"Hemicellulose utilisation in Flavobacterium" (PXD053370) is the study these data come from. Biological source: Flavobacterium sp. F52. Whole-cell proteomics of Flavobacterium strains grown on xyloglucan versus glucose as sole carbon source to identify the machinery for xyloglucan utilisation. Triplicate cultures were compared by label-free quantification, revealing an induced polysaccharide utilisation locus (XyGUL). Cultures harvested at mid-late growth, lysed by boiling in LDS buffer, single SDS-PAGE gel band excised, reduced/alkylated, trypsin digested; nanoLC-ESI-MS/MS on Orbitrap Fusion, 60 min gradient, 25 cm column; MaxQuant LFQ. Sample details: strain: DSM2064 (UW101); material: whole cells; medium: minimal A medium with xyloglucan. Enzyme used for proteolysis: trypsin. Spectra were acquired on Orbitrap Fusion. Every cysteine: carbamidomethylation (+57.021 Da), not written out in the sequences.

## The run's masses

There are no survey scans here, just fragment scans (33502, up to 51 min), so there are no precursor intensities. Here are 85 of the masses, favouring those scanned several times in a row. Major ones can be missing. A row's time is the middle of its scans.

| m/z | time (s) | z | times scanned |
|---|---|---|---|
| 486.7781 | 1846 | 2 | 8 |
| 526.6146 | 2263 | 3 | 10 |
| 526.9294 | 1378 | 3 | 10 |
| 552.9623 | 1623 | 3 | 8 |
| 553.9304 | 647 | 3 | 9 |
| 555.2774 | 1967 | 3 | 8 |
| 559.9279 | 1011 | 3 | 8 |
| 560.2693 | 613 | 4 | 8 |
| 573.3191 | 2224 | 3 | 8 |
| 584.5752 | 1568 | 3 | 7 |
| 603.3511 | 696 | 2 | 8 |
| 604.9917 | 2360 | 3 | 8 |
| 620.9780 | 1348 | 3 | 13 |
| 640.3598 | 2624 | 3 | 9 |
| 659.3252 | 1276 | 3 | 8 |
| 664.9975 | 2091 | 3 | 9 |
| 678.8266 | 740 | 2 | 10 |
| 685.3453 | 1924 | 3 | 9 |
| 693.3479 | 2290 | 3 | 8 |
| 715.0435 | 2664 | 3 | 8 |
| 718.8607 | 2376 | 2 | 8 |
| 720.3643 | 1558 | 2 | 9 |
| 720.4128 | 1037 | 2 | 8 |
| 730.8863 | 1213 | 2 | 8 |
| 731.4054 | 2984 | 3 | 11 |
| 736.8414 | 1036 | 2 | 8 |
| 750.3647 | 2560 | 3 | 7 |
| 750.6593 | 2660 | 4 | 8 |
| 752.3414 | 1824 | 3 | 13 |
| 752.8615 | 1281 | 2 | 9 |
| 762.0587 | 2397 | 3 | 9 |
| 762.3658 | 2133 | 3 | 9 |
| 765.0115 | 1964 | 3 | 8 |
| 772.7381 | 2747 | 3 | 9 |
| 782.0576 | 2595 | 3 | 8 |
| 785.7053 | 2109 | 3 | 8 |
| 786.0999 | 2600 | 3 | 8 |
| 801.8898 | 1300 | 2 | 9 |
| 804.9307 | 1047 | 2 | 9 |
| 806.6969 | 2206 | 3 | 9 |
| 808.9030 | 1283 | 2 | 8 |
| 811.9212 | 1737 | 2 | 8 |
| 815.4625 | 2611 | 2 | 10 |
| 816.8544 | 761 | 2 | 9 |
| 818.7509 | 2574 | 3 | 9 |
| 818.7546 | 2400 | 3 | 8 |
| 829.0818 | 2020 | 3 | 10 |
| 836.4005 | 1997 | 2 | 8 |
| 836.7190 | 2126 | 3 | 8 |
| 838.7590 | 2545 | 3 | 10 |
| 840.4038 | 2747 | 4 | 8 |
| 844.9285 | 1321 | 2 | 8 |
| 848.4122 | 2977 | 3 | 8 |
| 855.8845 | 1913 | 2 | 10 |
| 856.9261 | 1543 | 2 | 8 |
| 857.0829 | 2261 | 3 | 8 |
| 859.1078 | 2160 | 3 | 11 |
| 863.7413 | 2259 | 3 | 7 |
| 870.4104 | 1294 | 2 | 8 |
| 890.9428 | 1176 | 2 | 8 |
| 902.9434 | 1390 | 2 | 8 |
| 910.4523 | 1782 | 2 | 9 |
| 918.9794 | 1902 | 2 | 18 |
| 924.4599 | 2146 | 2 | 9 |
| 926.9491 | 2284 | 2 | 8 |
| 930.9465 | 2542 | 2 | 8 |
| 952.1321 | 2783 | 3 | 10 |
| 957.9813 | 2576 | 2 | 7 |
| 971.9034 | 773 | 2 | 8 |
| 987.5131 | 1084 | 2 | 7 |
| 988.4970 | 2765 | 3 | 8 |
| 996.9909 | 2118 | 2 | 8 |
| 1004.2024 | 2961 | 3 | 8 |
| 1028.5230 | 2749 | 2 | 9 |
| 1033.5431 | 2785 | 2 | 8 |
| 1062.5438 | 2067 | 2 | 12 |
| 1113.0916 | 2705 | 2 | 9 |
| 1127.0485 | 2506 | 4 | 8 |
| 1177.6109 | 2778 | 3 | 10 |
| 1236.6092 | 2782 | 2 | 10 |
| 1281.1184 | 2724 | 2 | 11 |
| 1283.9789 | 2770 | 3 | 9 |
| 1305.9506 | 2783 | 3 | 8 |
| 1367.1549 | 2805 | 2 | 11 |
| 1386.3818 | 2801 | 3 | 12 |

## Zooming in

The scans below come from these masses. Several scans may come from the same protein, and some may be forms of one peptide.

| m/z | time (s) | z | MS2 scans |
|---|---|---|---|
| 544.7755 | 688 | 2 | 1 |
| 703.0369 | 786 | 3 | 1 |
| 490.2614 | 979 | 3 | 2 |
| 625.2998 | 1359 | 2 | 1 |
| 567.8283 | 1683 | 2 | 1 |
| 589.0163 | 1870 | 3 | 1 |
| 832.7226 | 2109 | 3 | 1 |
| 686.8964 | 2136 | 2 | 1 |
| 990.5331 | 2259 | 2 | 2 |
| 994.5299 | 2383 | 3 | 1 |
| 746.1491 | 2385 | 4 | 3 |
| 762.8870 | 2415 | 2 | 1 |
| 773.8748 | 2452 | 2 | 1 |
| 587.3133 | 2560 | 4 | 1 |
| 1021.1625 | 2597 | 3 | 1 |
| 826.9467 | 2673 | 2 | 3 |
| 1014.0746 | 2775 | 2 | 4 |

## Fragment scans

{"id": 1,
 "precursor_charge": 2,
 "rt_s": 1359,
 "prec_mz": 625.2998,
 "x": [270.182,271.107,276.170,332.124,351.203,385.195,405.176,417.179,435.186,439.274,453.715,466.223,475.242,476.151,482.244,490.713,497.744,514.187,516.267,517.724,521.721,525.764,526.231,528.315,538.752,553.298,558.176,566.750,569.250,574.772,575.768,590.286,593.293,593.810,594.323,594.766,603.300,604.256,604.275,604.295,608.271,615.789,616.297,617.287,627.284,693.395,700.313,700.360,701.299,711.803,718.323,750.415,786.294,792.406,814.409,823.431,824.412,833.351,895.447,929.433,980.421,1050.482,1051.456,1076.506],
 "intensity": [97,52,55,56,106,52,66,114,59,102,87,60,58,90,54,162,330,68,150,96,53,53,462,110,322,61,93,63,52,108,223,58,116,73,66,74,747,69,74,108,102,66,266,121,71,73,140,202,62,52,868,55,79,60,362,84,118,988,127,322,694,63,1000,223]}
Peptide call: VVAFDN[Deamidated]SFHGR
Estimated probability: 99%
Close rivals: nothing close
Annotation: y4 516.267 | y5 603.300 | y6 718.323 | y7 833.351 | y7(2+) 417.179 | y8 980.421 | y8(2+) 490.713 | y9 1051.456 | y9(2+) 526.231 | y10(2+) 575.768 | b3 270.182 | y6-H2O 700.313 | y6-NH3 701.299 | y9-NH3(2+) 517.724 | precursor-H2O(2+) 616.297

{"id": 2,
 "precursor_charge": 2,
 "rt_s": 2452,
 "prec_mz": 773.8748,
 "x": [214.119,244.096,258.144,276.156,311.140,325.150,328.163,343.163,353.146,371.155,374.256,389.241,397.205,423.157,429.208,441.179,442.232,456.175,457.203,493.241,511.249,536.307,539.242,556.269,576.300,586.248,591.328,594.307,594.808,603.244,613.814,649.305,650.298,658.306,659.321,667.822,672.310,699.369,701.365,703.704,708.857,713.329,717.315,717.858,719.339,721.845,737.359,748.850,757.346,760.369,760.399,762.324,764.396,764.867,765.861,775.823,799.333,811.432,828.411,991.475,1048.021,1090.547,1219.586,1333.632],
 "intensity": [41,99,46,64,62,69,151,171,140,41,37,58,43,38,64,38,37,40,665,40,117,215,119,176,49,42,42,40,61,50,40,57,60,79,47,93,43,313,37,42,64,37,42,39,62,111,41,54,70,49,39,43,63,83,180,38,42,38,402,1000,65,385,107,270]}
Peptide call: NVNEVYEYFLEK
Estimated probability: 99%
Close rivals: nothing close
Annotation: y2 276.156 | y3 389.241 | y4 536.307 | y5 699.369 | y6 828.411 | y7 991.475 | y8 1090.547 | y9 1219.586 | y10 1333.632 | b2 214.119 | b3 328.163 | b4 457.203 | b5 556.269 | b6 719.339 | y2-H2O 258.144 | y10-H2O(2+) 658.306 | b3-NH3 311.140 | b5-NH3 539.242 | a4 429.208 | precursor-H2O(2+) 764.867 | int(VNE-H2O) 325.150 | int(VNE) 343.163 | int(VNEV) 442.232 | int(YEY) 456.175 | int(YEYF) 603.244

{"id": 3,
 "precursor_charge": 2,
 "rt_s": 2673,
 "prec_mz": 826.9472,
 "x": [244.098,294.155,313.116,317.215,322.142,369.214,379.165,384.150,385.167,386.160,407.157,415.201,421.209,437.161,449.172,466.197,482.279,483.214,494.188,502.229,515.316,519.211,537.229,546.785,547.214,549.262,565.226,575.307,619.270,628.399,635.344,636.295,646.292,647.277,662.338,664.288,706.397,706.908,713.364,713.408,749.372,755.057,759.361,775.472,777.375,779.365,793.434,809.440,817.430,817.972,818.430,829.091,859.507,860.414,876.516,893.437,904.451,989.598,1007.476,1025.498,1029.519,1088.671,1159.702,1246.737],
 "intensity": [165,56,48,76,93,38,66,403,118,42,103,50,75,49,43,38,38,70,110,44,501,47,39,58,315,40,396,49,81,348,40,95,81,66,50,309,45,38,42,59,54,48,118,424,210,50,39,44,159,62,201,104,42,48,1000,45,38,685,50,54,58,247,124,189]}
Peptide call: DGAYSAVLTFLPTGLK
Estimated probability: 99%
Close rivals: nothing close
Annotation: y3 317.215 | y5 515.316 | y6 628.399 | y7 775.472 | y8 876.516 | y9 989.598 | y10 1088.671 | y11 1159.702 | y12 1246.737 | b4 407.157 | b5 494.188 | b6 565.226 | b7 664.288 | b8 777.375 | b10 1025.498 | b6-H2O 547.214 | b7-H2O 646.292 | b8-H2O 759.361 | b9-H2O 860.414 | b10-H2O 1007.476 | a6 537.229 | a7 636.295 | precursor-NH3(2+) 818.430 | int(AYS) 322.142 | int(LPTG) 369.214 | int(YSAV) 421.209

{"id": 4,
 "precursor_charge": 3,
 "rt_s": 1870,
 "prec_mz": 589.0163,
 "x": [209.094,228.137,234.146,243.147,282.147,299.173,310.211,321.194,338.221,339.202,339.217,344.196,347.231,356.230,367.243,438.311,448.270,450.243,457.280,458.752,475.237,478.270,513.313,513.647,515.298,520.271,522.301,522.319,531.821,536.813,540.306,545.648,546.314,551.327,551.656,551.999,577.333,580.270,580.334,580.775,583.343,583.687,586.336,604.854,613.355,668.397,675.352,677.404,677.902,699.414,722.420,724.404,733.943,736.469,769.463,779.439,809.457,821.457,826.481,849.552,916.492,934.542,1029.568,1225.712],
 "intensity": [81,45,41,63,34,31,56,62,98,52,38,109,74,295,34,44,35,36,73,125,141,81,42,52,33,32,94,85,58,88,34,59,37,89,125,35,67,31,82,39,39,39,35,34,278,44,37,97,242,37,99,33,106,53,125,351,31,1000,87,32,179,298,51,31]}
Peptide call: INALKPVIHGTVSFIR
Estimated probability: 99%
Close rivals: nothing close
Annotation: y4 522.301 | y6 722.420 | y7 779.439 | y8 916.492 | y8(2+) 458.752 | y9 1029.568 | y9(2+) 515.298 | y11 1225.712 | y11(2+) 613.355 | y12(2+) 677.404 | y13(2+) 733.943 | y14(2+) 769.463 | y15(2+) 826.481 | y15(3+) 551.327 | b2 228.137 | b3 299.173 | b7 736.469 | b8 849.552 | b10(2+) 522.319 | y8-NH3(2+) 450.243 | y12-H2O(2+) 668.397 | b3-NH3 282.147 | b10-H2O(2+) 513.313 | precursor-NH3(3+) 583.343 | int(PVI) 310.211

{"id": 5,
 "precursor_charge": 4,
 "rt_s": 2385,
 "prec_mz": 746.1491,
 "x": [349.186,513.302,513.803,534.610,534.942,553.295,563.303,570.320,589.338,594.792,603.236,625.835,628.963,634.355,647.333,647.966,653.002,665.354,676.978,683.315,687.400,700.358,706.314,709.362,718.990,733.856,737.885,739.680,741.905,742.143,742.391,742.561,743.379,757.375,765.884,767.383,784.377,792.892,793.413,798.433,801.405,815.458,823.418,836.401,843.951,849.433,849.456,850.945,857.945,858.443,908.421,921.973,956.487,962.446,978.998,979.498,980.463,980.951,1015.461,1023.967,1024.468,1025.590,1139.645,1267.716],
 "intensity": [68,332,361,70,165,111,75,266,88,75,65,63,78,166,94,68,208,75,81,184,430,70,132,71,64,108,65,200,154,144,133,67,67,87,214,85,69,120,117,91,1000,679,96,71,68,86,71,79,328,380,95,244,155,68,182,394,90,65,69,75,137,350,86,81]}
Peptide call: LKNQIDHLGFYSNAIQNPLQVELAQK
Estimated probability: 45%
Close rivals: LKNQLDHLGFYSNAIQNPLQVELAQK, 45%
Annotation for the first candidate: y6 687.400 | y7 815.458 | y9 1025.590 | y9(2+) 513.302 | y10 1139.645 | y10(2+) 570.320 | y11 1267.716 | y11(2+) 634.355 | b7 849.456 | b11(2+) 665.354 | b13(2+) 765.884 | b14(2+) 801.405 | b14(3+) 534.610 | b15(2+) 857.945 | b16(2+) 921.973 | b17(2+) 978.998 | b17(3+) 653.002 | y7-NH3 798.433 | y11-NH3(2+) 625.835 | b12-NH3(2+) 700.358 | b13-NH3(2+) 757.375 | b14-NH3(2+) 792.892 | b15-NH3(2+) 849.433 | precursor-NH3(4+) 741.905 | y9(2+) isotope 513.803 | b15(2+) isotope 858.443 | b17(2+) isotope 979.498

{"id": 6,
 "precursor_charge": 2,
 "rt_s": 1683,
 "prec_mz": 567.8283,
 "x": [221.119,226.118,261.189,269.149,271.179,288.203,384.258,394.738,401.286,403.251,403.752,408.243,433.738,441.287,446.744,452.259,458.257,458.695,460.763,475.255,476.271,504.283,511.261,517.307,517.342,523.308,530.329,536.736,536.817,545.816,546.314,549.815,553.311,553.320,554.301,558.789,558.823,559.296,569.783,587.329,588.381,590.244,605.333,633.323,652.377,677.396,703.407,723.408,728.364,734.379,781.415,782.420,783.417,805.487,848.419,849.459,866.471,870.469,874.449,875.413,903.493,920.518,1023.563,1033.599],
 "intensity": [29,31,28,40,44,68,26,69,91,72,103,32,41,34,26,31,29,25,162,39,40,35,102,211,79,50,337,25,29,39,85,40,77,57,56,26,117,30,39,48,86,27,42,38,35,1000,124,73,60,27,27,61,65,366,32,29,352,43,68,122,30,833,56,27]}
Peptide call: TLDKFEIIR
Estimated probability: 99%
Close rivals: nothing close
Annotation: y2 288.203 | y3 401.286 | y4 530.329 | y5 677.396 | y6 805.487 | y6(2+) 403.251 | y7 920.518 | y7(2+) 460.763 | y8 1033.599 | y8(2+) 517.307 | b4 458.257 | b5 605.333 | b6 734.379 | y2-NH3 271.179 | y3-NH3 384.258 | y6-NH3(2+) 394.738 | y7-NH3 903.493 | y7-NH3(2+) 452.259 | b4-NH3(2+) 221.119 | b5-H2O 587.329 | precursor-H2O(2+) 558.823 | int(LDKF) 504.283

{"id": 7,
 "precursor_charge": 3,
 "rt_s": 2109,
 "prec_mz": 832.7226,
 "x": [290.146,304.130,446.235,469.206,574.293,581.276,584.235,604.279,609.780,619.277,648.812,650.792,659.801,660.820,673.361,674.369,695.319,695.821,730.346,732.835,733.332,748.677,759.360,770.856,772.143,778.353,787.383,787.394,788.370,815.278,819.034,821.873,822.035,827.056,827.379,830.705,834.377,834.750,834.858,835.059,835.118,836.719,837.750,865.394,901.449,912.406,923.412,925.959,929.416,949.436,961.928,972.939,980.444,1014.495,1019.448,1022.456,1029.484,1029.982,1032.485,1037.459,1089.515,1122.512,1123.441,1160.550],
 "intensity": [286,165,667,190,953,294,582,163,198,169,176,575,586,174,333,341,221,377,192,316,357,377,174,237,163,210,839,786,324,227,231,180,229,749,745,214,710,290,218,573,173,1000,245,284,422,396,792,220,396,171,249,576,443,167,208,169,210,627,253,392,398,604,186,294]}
Peptide call: YTGFDPEIGGPTTAGMNNVQGVDR
Estimated probability: 99%
Close rivals: nothing close
Annotation: y2 290.146 | y4 446.235 | y5 574.293 | y6 673.361 | y7 787.394 | y8 901.449 | y9 1032.485 | y10 1089.515 | y11 1160.550 | y14(2+) 730.346 | y16(2+) 787.383 | b4 469.206 | b5 584.235 | b8 923.412 | b9 980.444 | b10 1037.459 | b3-H2O 304.130 | b10-H2O 1019.448 | precursor-NH3(3+) 827.056

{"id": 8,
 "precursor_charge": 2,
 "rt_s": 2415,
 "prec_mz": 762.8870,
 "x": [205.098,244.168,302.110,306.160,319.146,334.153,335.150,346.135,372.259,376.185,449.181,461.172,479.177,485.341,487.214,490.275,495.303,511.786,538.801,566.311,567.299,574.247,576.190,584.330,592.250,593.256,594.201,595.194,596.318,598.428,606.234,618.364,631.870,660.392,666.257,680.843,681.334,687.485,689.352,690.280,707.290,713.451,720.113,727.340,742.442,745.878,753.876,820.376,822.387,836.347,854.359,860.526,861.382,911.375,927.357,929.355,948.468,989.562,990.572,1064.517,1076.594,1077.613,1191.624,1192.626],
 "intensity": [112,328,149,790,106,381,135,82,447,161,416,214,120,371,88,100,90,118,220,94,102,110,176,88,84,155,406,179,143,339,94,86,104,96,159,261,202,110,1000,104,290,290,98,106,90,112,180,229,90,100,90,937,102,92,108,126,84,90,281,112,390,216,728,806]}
Peptide call: FWDSEFDILKPK
Estimated probability: 99%
Close rivals: nothing close
Annotation: y2 244.168 | y3 372.259 | y4 485.341 | y5 598.428 | y6 713.451 | y7 860.526 | y8 989.562 | y9 1076.594 | y9(2+) 538.801 | y10 1191.624 | y10(2+) 596.318 | y11(2+) 689.352 | b2 334.153 | b3 449.181 | b7 927.357 | a2 306.160 | precursor-H2O(2+) 753.876 | int(WD) 302.110 | int(FDI) 376.185 | int(DSEF) 479.177 | y10 isotope 1192.626

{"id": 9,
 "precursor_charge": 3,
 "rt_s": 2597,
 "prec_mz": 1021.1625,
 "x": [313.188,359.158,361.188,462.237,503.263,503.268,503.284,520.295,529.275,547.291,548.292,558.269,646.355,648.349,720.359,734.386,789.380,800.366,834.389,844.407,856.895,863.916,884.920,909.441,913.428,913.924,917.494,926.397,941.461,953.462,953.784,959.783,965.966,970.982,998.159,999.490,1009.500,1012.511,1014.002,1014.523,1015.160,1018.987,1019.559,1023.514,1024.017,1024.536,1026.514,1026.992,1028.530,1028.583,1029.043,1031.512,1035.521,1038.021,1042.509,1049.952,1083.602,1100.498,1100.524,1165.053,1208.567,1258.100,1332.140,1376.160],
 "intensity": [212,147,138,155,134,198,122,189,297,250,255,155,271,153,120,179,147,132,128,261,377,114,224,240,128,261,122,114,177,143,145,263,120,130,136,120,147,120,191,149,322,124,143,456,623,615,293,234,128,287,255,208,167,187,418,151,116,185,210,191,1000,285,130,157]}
Peptide call: ALQSFVSEFNLINYSTHIYN[Deamidated]DTNIEK
Estimated probability: 70%
Close rivals: ALQSFVSEFNLINYSTHIYNDTN[Deamidated]IEK, 10%
Annotation for the first candidate: y4 503.284 | y7 834.389 | y14(2+) 856.895 | y15(2+) 913.428 | y17(2+) 1026.992 | y18(2+) 1100.524 | y19(2+) 1165.053 | y20(2+) 1208.567 | y21(2+) 1258.100 | b3 313.188 | b5 547.291 | b6 646.355 | b9 1009.500 | b5-H2O 529.275 | b8-H2O 844.407 | b18-H2O(2+) 1024.017 | precursor-H2O(3+) 1015.160 | int(QSFV) 462.237 | y15(2+) isotope 913.924

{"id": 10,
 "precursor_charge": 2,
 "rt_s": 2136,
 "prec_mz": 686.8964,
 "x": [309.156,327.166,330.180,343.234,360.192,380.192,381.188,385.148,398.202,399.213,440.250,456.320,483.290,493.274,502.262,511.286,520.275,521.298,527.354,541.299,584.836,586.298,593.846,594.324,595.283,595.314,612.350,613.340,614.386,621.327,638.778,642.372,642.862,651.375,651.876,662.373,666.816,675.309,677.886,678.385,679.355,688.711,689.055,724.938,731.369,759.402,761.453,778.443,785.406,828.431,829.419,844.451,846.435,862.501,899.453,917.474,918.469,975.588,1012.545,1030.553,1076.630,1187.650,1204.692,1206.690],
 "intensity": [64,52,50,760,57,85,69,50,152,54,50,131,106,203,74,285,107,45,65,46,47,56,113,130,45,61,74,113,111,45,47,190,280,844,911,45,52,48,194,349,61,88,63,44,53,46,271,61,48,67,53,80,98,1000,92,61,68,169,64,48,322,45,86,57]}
Peptide call: APQTITFSAIPVK
Estimated probability: 99%
Close rivals: nothing close
Annotation: y3 343.234 | y4 456.320 | y5 527.354 | y6 614.386 | y7 761.453 | y8 862.501 | y9 975.588 | y10 1076.630 | y11 1204.692 | y12(2+) 651.375 | b4 398.202 | b5 511.286 | b7 759.402 | b8 846.435 | b9 917.474 | b10 1030.553 | y11-H2O(2+) 593.846 | y12-H2O(2+) 642.372 | y12-NH3(2+) 642.862 | b4-H2O 380.192 | b5-H2O 493.274 | b6-H2O 594.324 | b8-H2O 828.431 | b9-H2O 899.453 | b10-H2O 1012.545 | a5 483.290 | precursor-H2O(2+) 677.886 | precursor-NH3(2+) 678.385 | int(PQT-H2O) 309.156 | int(PQT) 327.166 | int(PQTI) 440.250 | int(PQTIT) 541.299 | y12(2+) isotope 651.876

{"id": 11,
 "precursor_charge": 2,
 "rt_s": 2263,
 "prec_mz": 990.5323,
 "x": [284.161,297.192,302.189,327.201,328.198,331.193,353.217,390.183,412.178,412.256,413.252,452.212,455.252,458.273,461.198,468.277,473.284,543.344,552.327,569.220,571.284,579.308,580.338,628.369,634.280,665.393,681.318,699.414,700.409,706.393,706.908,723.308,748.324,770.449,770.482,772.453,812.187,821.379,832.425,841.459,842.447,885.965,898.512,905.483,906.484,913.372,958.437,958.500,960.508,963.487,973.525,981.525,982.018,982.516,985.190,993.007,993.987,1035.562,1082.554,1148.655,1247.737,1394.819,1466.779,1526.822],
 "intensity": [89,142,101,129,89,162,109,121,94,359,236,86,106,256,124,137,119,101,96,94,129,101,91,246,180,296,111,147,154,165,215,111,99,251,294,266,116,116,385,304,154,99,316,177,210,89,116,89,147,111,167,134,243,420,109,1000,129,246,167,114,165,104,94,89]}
Peptide call: AVQGVDYVLHQAALGSVPR
Estimated probability: 99%
Close rivals: nothing close
Annotation: y4 458.273 | y6 628.369 | y7 699.414 | y8 770.449 | y9 898.512 | y10 1035.562 | y11 1148.655 | y12 1247.737 | y16(2+) 841.459 | y17(2+) 905.483 | b5 455.252 | b8 832.425 | b10 1082.554 | precursor-H2O(2+) 981.525 | precursor-NH3(2+) 982.018 | int(SVP) 284.161 | precursor-NH3(2+) isotope 982.516

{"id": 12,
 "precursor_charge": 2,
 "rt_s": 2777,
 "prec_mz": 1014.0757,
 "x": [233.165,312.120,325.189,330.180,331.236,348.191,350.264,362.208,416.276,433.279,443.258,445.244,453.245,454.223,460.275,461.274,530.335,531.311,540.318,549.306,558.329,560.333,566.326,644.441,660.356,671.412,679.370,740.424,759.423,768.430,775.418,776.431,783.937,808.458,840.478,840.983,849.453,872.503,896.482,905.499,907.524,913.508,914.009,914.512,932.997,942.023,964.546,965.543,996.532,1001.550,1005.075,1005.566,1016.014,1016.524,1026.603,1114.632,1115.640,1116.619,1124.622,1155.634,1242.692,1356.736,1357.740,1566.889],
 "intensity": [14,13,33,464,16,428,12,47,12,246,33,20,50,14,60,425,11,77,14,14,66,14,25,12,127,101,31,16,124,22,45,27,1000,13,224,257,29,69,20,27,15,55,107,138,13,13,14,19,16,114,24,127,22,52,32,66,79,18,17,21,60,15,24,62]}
Peptide call: VTFLPLNQIELVEAELAK
Estimated probability: 99%
Close rivals: nothing close
Annotation: y3 331.236 | y4 460.275 | y5 531.311 | y6 660.356 | y7 759.423 | y8 872.503 | y9 1001.550 | y10 1114.632 | y11 1242.692 | y12 1356.736 | y14 1566.889 | y14(2+) 783.937 | y15(2+) 840.478 | y16(2+) 914.009 | y17(2+) 964.546 | b3 348.191 | b4 461.274 | b5 558.329 | b6 671.412 | b8 913.508 | b9 1026.603 | b10 1155.634 | y10-NH3(2+) 549.306 | y14-NH3(2+) 775.418 | y16-NH3(2+) 905.499 | b3-H2O 330.180 | b4-H2O 443.258 | b5-H2O 540.318 | b7-NH3 768.430 | b8-NH3 896.482 | a4 433.279 | a5 530.335 | precursor-H2O(2+) 1005.075 | precursor-NH3(2+) 1005.566 | int(PLN) 325.189 | int(TFL) 362.208 | int(PLNQ) 453.245 | int(PLNQI) 566.326 | y15(2+) isotope 840.983 | y16(2+) isotope 914.512 | y10 isotope 1115.640 | y12 isotope 1357.740

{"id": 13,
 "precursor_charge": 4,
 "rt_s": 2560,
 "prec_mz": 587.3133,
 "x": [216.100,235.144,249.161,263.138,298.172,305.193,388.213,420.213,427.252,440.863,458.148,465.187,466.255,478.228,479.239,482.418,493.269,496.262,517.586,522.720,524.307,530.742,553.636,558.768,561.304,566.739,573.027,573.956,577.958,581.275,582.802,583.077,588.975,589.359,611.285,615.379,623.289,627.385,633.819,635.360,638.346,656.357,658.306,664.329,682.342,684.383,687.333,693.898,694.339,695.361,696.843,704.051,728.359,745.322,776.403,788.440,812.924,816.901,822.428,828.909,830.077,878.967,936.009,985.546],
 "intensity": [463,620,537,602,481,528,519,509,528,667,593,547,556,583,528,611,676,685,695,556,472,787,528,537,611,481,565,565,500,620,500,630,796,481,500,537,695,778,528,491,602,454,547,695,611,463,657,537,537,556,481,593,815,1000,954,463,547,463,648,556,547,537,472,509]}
Peptide call: SQVYILNAFTKDDLEALLHR
Estimated probability: 60%
Close rivals: nothing close
Annotation: y5(2+) 305.193 | b2 216.100 | b4 478.228 | y14-H2O(2+) 812.924 | b12-NH3(2+) 682.342

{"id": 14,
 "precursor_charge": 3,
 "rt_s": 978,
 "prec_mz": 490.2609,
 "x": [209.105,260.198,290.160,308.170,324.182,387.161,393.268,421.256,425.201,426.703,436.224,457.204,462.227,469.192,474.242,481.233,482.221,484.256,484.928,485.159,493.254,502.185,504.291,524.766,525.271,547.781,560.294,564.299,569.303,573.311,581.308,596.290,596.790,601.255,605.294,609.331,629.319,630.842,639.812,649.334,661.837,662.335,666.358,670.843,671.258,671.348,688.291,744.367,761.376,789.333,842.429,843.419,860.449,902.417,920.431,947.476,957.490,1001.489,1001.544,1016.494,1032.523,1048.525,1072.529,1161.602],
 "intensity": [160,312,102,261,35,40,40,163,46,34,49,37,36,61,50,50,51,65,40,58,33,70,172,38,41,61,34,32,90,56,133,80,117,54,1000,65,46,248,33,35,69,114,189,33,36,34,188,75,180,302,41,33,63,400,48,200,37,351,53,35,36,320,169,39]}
Peptide call: HAVITSVDRDDLK
Estimated probability: 70%
Close rivals: HAVITSVDRDDIK, 30%
Annotation for the first candidate: y2 260.198 | y6 761.376 | y7 860.449 | y8 947.476 | y8(2+) 474.242 | y9 1048.525 | y9(2+) 524.766 | y10 1161.602 | y10(2+) 581.308 | y11(2+) 630.842 | y12(2+) 666.358 | b2 209.105 | b3 308.170 | b4 421.256 | b6 609.331 | b10(2+) 547.781 | b11(2+) 605.294 | b12(2+) 661.837 | y5-NH3 629.319 | y7-H2O 842.429 | y7-NH3 843.419 | b3-H2O 290.160 | b5-H2O 504.291 | b11-H2O(2+) 596.290 | precursor-H2O(3+) 484.256 | int(DRD) 387.161 | int(DRDD) 502.185 | y9(2+) isotope 525.271 | b11-H2O(2+) isotope 596.790

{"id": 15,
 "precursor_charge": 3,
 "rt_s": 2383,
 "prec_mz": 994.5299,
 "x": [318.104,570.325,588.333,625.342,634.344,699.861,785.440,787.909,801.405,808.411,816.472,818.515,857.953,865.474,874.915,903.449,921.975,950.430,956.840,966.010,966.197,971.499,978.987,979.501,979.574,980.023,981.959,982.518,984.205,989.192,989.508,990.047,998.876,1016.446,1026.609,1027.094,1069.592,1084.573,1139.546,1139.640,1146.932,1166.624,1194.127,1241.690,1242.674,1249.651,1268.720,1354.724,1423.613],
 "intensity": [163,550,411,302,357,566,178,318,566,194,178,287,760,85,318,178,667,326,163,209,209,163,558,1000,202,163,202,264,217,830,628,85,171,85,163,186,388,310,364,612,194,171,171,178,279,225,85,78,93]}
Peptide call: LKNQIDHLGFYSNAIQNPLQVELAQK
Estimated probability: 45%
Close rivals: LKNQLDHLGFYSNAIQNPLQVELAQK, 45%
Annotation for the first candidate: y5 588.333 | y10 1139.640 | y10(2+) 570.325 | y11(2+) 634.344 | y22(2+) 1249.651 | y25(3+) 956.840 | b10 1166.624 | b14(2+) 801.405 | b15(2+) 857.953 | b16(2+) 921.975 | b17(2+) 978.987 | y11-H2O(2+) 625.342 | b12-H2O(2+) 699.861

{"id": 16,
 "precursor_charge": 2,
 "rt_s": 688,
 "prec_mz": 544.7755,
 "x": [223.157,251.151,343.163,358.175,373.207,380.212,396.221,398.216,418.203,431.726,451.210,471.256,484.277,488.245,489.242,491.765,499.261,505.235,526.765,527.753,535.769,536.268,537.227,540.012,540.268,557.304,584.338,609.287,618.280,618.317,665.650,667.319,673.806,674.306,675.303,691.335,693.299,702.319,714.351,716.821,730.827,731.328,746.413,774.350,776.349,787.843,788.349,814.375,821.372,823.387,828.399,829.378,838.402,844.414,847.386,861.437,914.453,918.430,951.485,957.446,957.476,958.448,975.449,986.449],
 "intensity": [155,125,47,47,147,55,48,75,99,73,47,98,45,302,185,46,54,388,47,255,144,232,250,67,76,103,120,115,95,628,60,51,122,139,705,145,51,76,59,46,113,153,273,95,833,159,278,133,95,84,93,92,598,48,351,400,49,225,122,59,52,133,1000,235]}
Peptide call: HIFTGSANNK
Estimated probability: 99%
Close rivals: nothing close
Annotation: y7 691.335 | y8 838.402 | y9 951.485 | b2 251.151 | b3 398.216 | b4 499.261 | b7 714.351 | b8 828.399 | y3-NH3 358.175 | y7-NH3 674.306 | y8-NH3 821.372 | b3-H2O 380.212 | a2 223.157 | precursor-H2O(2+) 535.769 | precursor-NH3(2+) 536.268
Likely co-fragmented peptide: INDKLSQDR/2 at m/z 544.79, with y3 418.203 | b4 471.256 | y4 505.235 | b5 584.338 | y5 618.317 | y6 746.413 | y7 861.437 | b8 914.453

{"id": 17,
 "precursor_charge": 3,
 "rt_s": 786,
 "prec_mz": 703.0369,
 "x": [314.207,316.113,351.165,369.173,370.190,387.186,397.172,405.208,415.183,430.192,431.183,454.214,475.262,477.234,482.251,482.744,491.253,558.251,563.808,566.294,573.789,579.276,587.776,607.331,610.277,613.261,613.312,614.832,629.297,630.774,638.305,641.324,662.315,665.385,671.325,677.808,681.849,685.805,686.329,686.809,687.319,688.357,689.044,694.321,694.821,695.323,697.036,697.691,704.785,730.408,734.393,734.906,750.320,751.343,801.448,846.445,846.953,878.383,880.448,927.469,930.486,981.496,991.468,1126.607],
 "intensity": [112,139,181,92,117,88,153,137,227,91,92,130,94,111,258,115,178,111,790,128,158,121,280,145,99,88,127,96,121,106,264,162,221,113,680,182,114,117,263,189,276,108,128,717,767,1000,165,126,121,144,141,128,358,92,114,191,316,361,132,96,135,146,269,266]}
Peptide call: SAEKPQPAATPVEAPKQETK
Estimated probability: 90%
Close rivals: nothing close
Annotation: y6 730.408 | y7 801.448 | y8 930.486 | y10 1126.607 | y10(2+) 563.808 | y16(2+) 846.445 | y17(3+) 607.331 | b6 641.324 | b8(2+) 405.208 | b9 880.448 | b10 981.496 | b10(2+) 491.253 | b10-H2O(2+) 482.251 | b10-NH3(2+) 482.744 | precursor-H2O(3+) 697.036 | int(PQPAAT) 566.294 | y16(2+) isotope 846.953

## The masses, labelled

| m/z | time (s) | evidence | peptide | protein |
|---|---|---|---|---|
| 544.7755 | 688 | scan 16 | HIFTGSANNK | Aminotransferase (A0A444W0C3) |
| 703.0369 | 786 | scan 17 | SAEKPQPAATPVEAPKQETK | - |
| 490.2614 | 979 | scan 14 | HAVITSVDRDDLK (I or L uncertain) | lipA |
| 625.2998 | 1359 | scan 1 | VVAFDN[Deamidated]SFHGR | Aminotransferase (A0A444W0C3) |
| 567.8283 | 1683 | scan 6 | TLDKFEIIR | Transcriptional regulator (A0A444W109) |
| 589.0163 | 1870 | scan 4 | INALKPVIHGTVSFIR | - |
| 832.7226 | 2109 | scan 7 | YTGFDPEIGGPTTAGMNNVQGVDR | - |
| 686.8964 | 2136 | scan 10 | APQTITFSAIPVK | - |
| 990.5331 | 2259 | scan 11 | AVQGVDYVLHQAALGSVPR | - |
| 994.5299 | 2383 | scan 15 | LKNQIDHLGFYSNAIQNPLQVELAQK (I or L uncertain) | Aminotransferase (A0A444W0C3) |
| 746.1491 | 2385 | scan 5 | LKNQIDHLGFYSNAIQNPLQVELAQK (I or L uncertain) | Aminotransferase (A0A444W0C3) |
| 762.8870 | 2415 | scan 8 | FWDSEFDILKPK | Transcriptional regulator (A0A444W109) |
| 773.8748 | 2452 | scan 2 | NVNEVYEYFLEK | Aminotransferase (A0A444W0C3) |
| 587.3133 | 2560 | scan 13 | SQVYILNAFTKDDLEALLHR (uncertain) | - |
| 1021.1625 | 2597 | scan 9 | ALQSFVSEFNLINYSTHIYN[Deamidated]DTNIEK (site uncertain) | - |
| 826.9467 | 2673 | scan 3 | DGAYSAVLTFLPTGLK | - |
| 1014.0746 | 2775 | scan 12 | VTFLPLNQIELVEAELAK | Aminotransferase (A0A444W0C3) |

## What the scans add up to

- Scans 1, 2, 5, 12, 15 and 16: 5 peptides of Aminotransferase (NU08_2004, A0A444W0C3, Flavobacterium anhuiense). These scans cover residues 53-78, 116-126, 149-166, 290-301 and 338-347 of its 379 residues.
- Scans 6 and 8: 2 peptides of Transcriptional regulator (NU08_1250, A0A444W109, Flavobacterium anhuiense). These scans cover residues 30-41 and 86-94 of its 110 residues.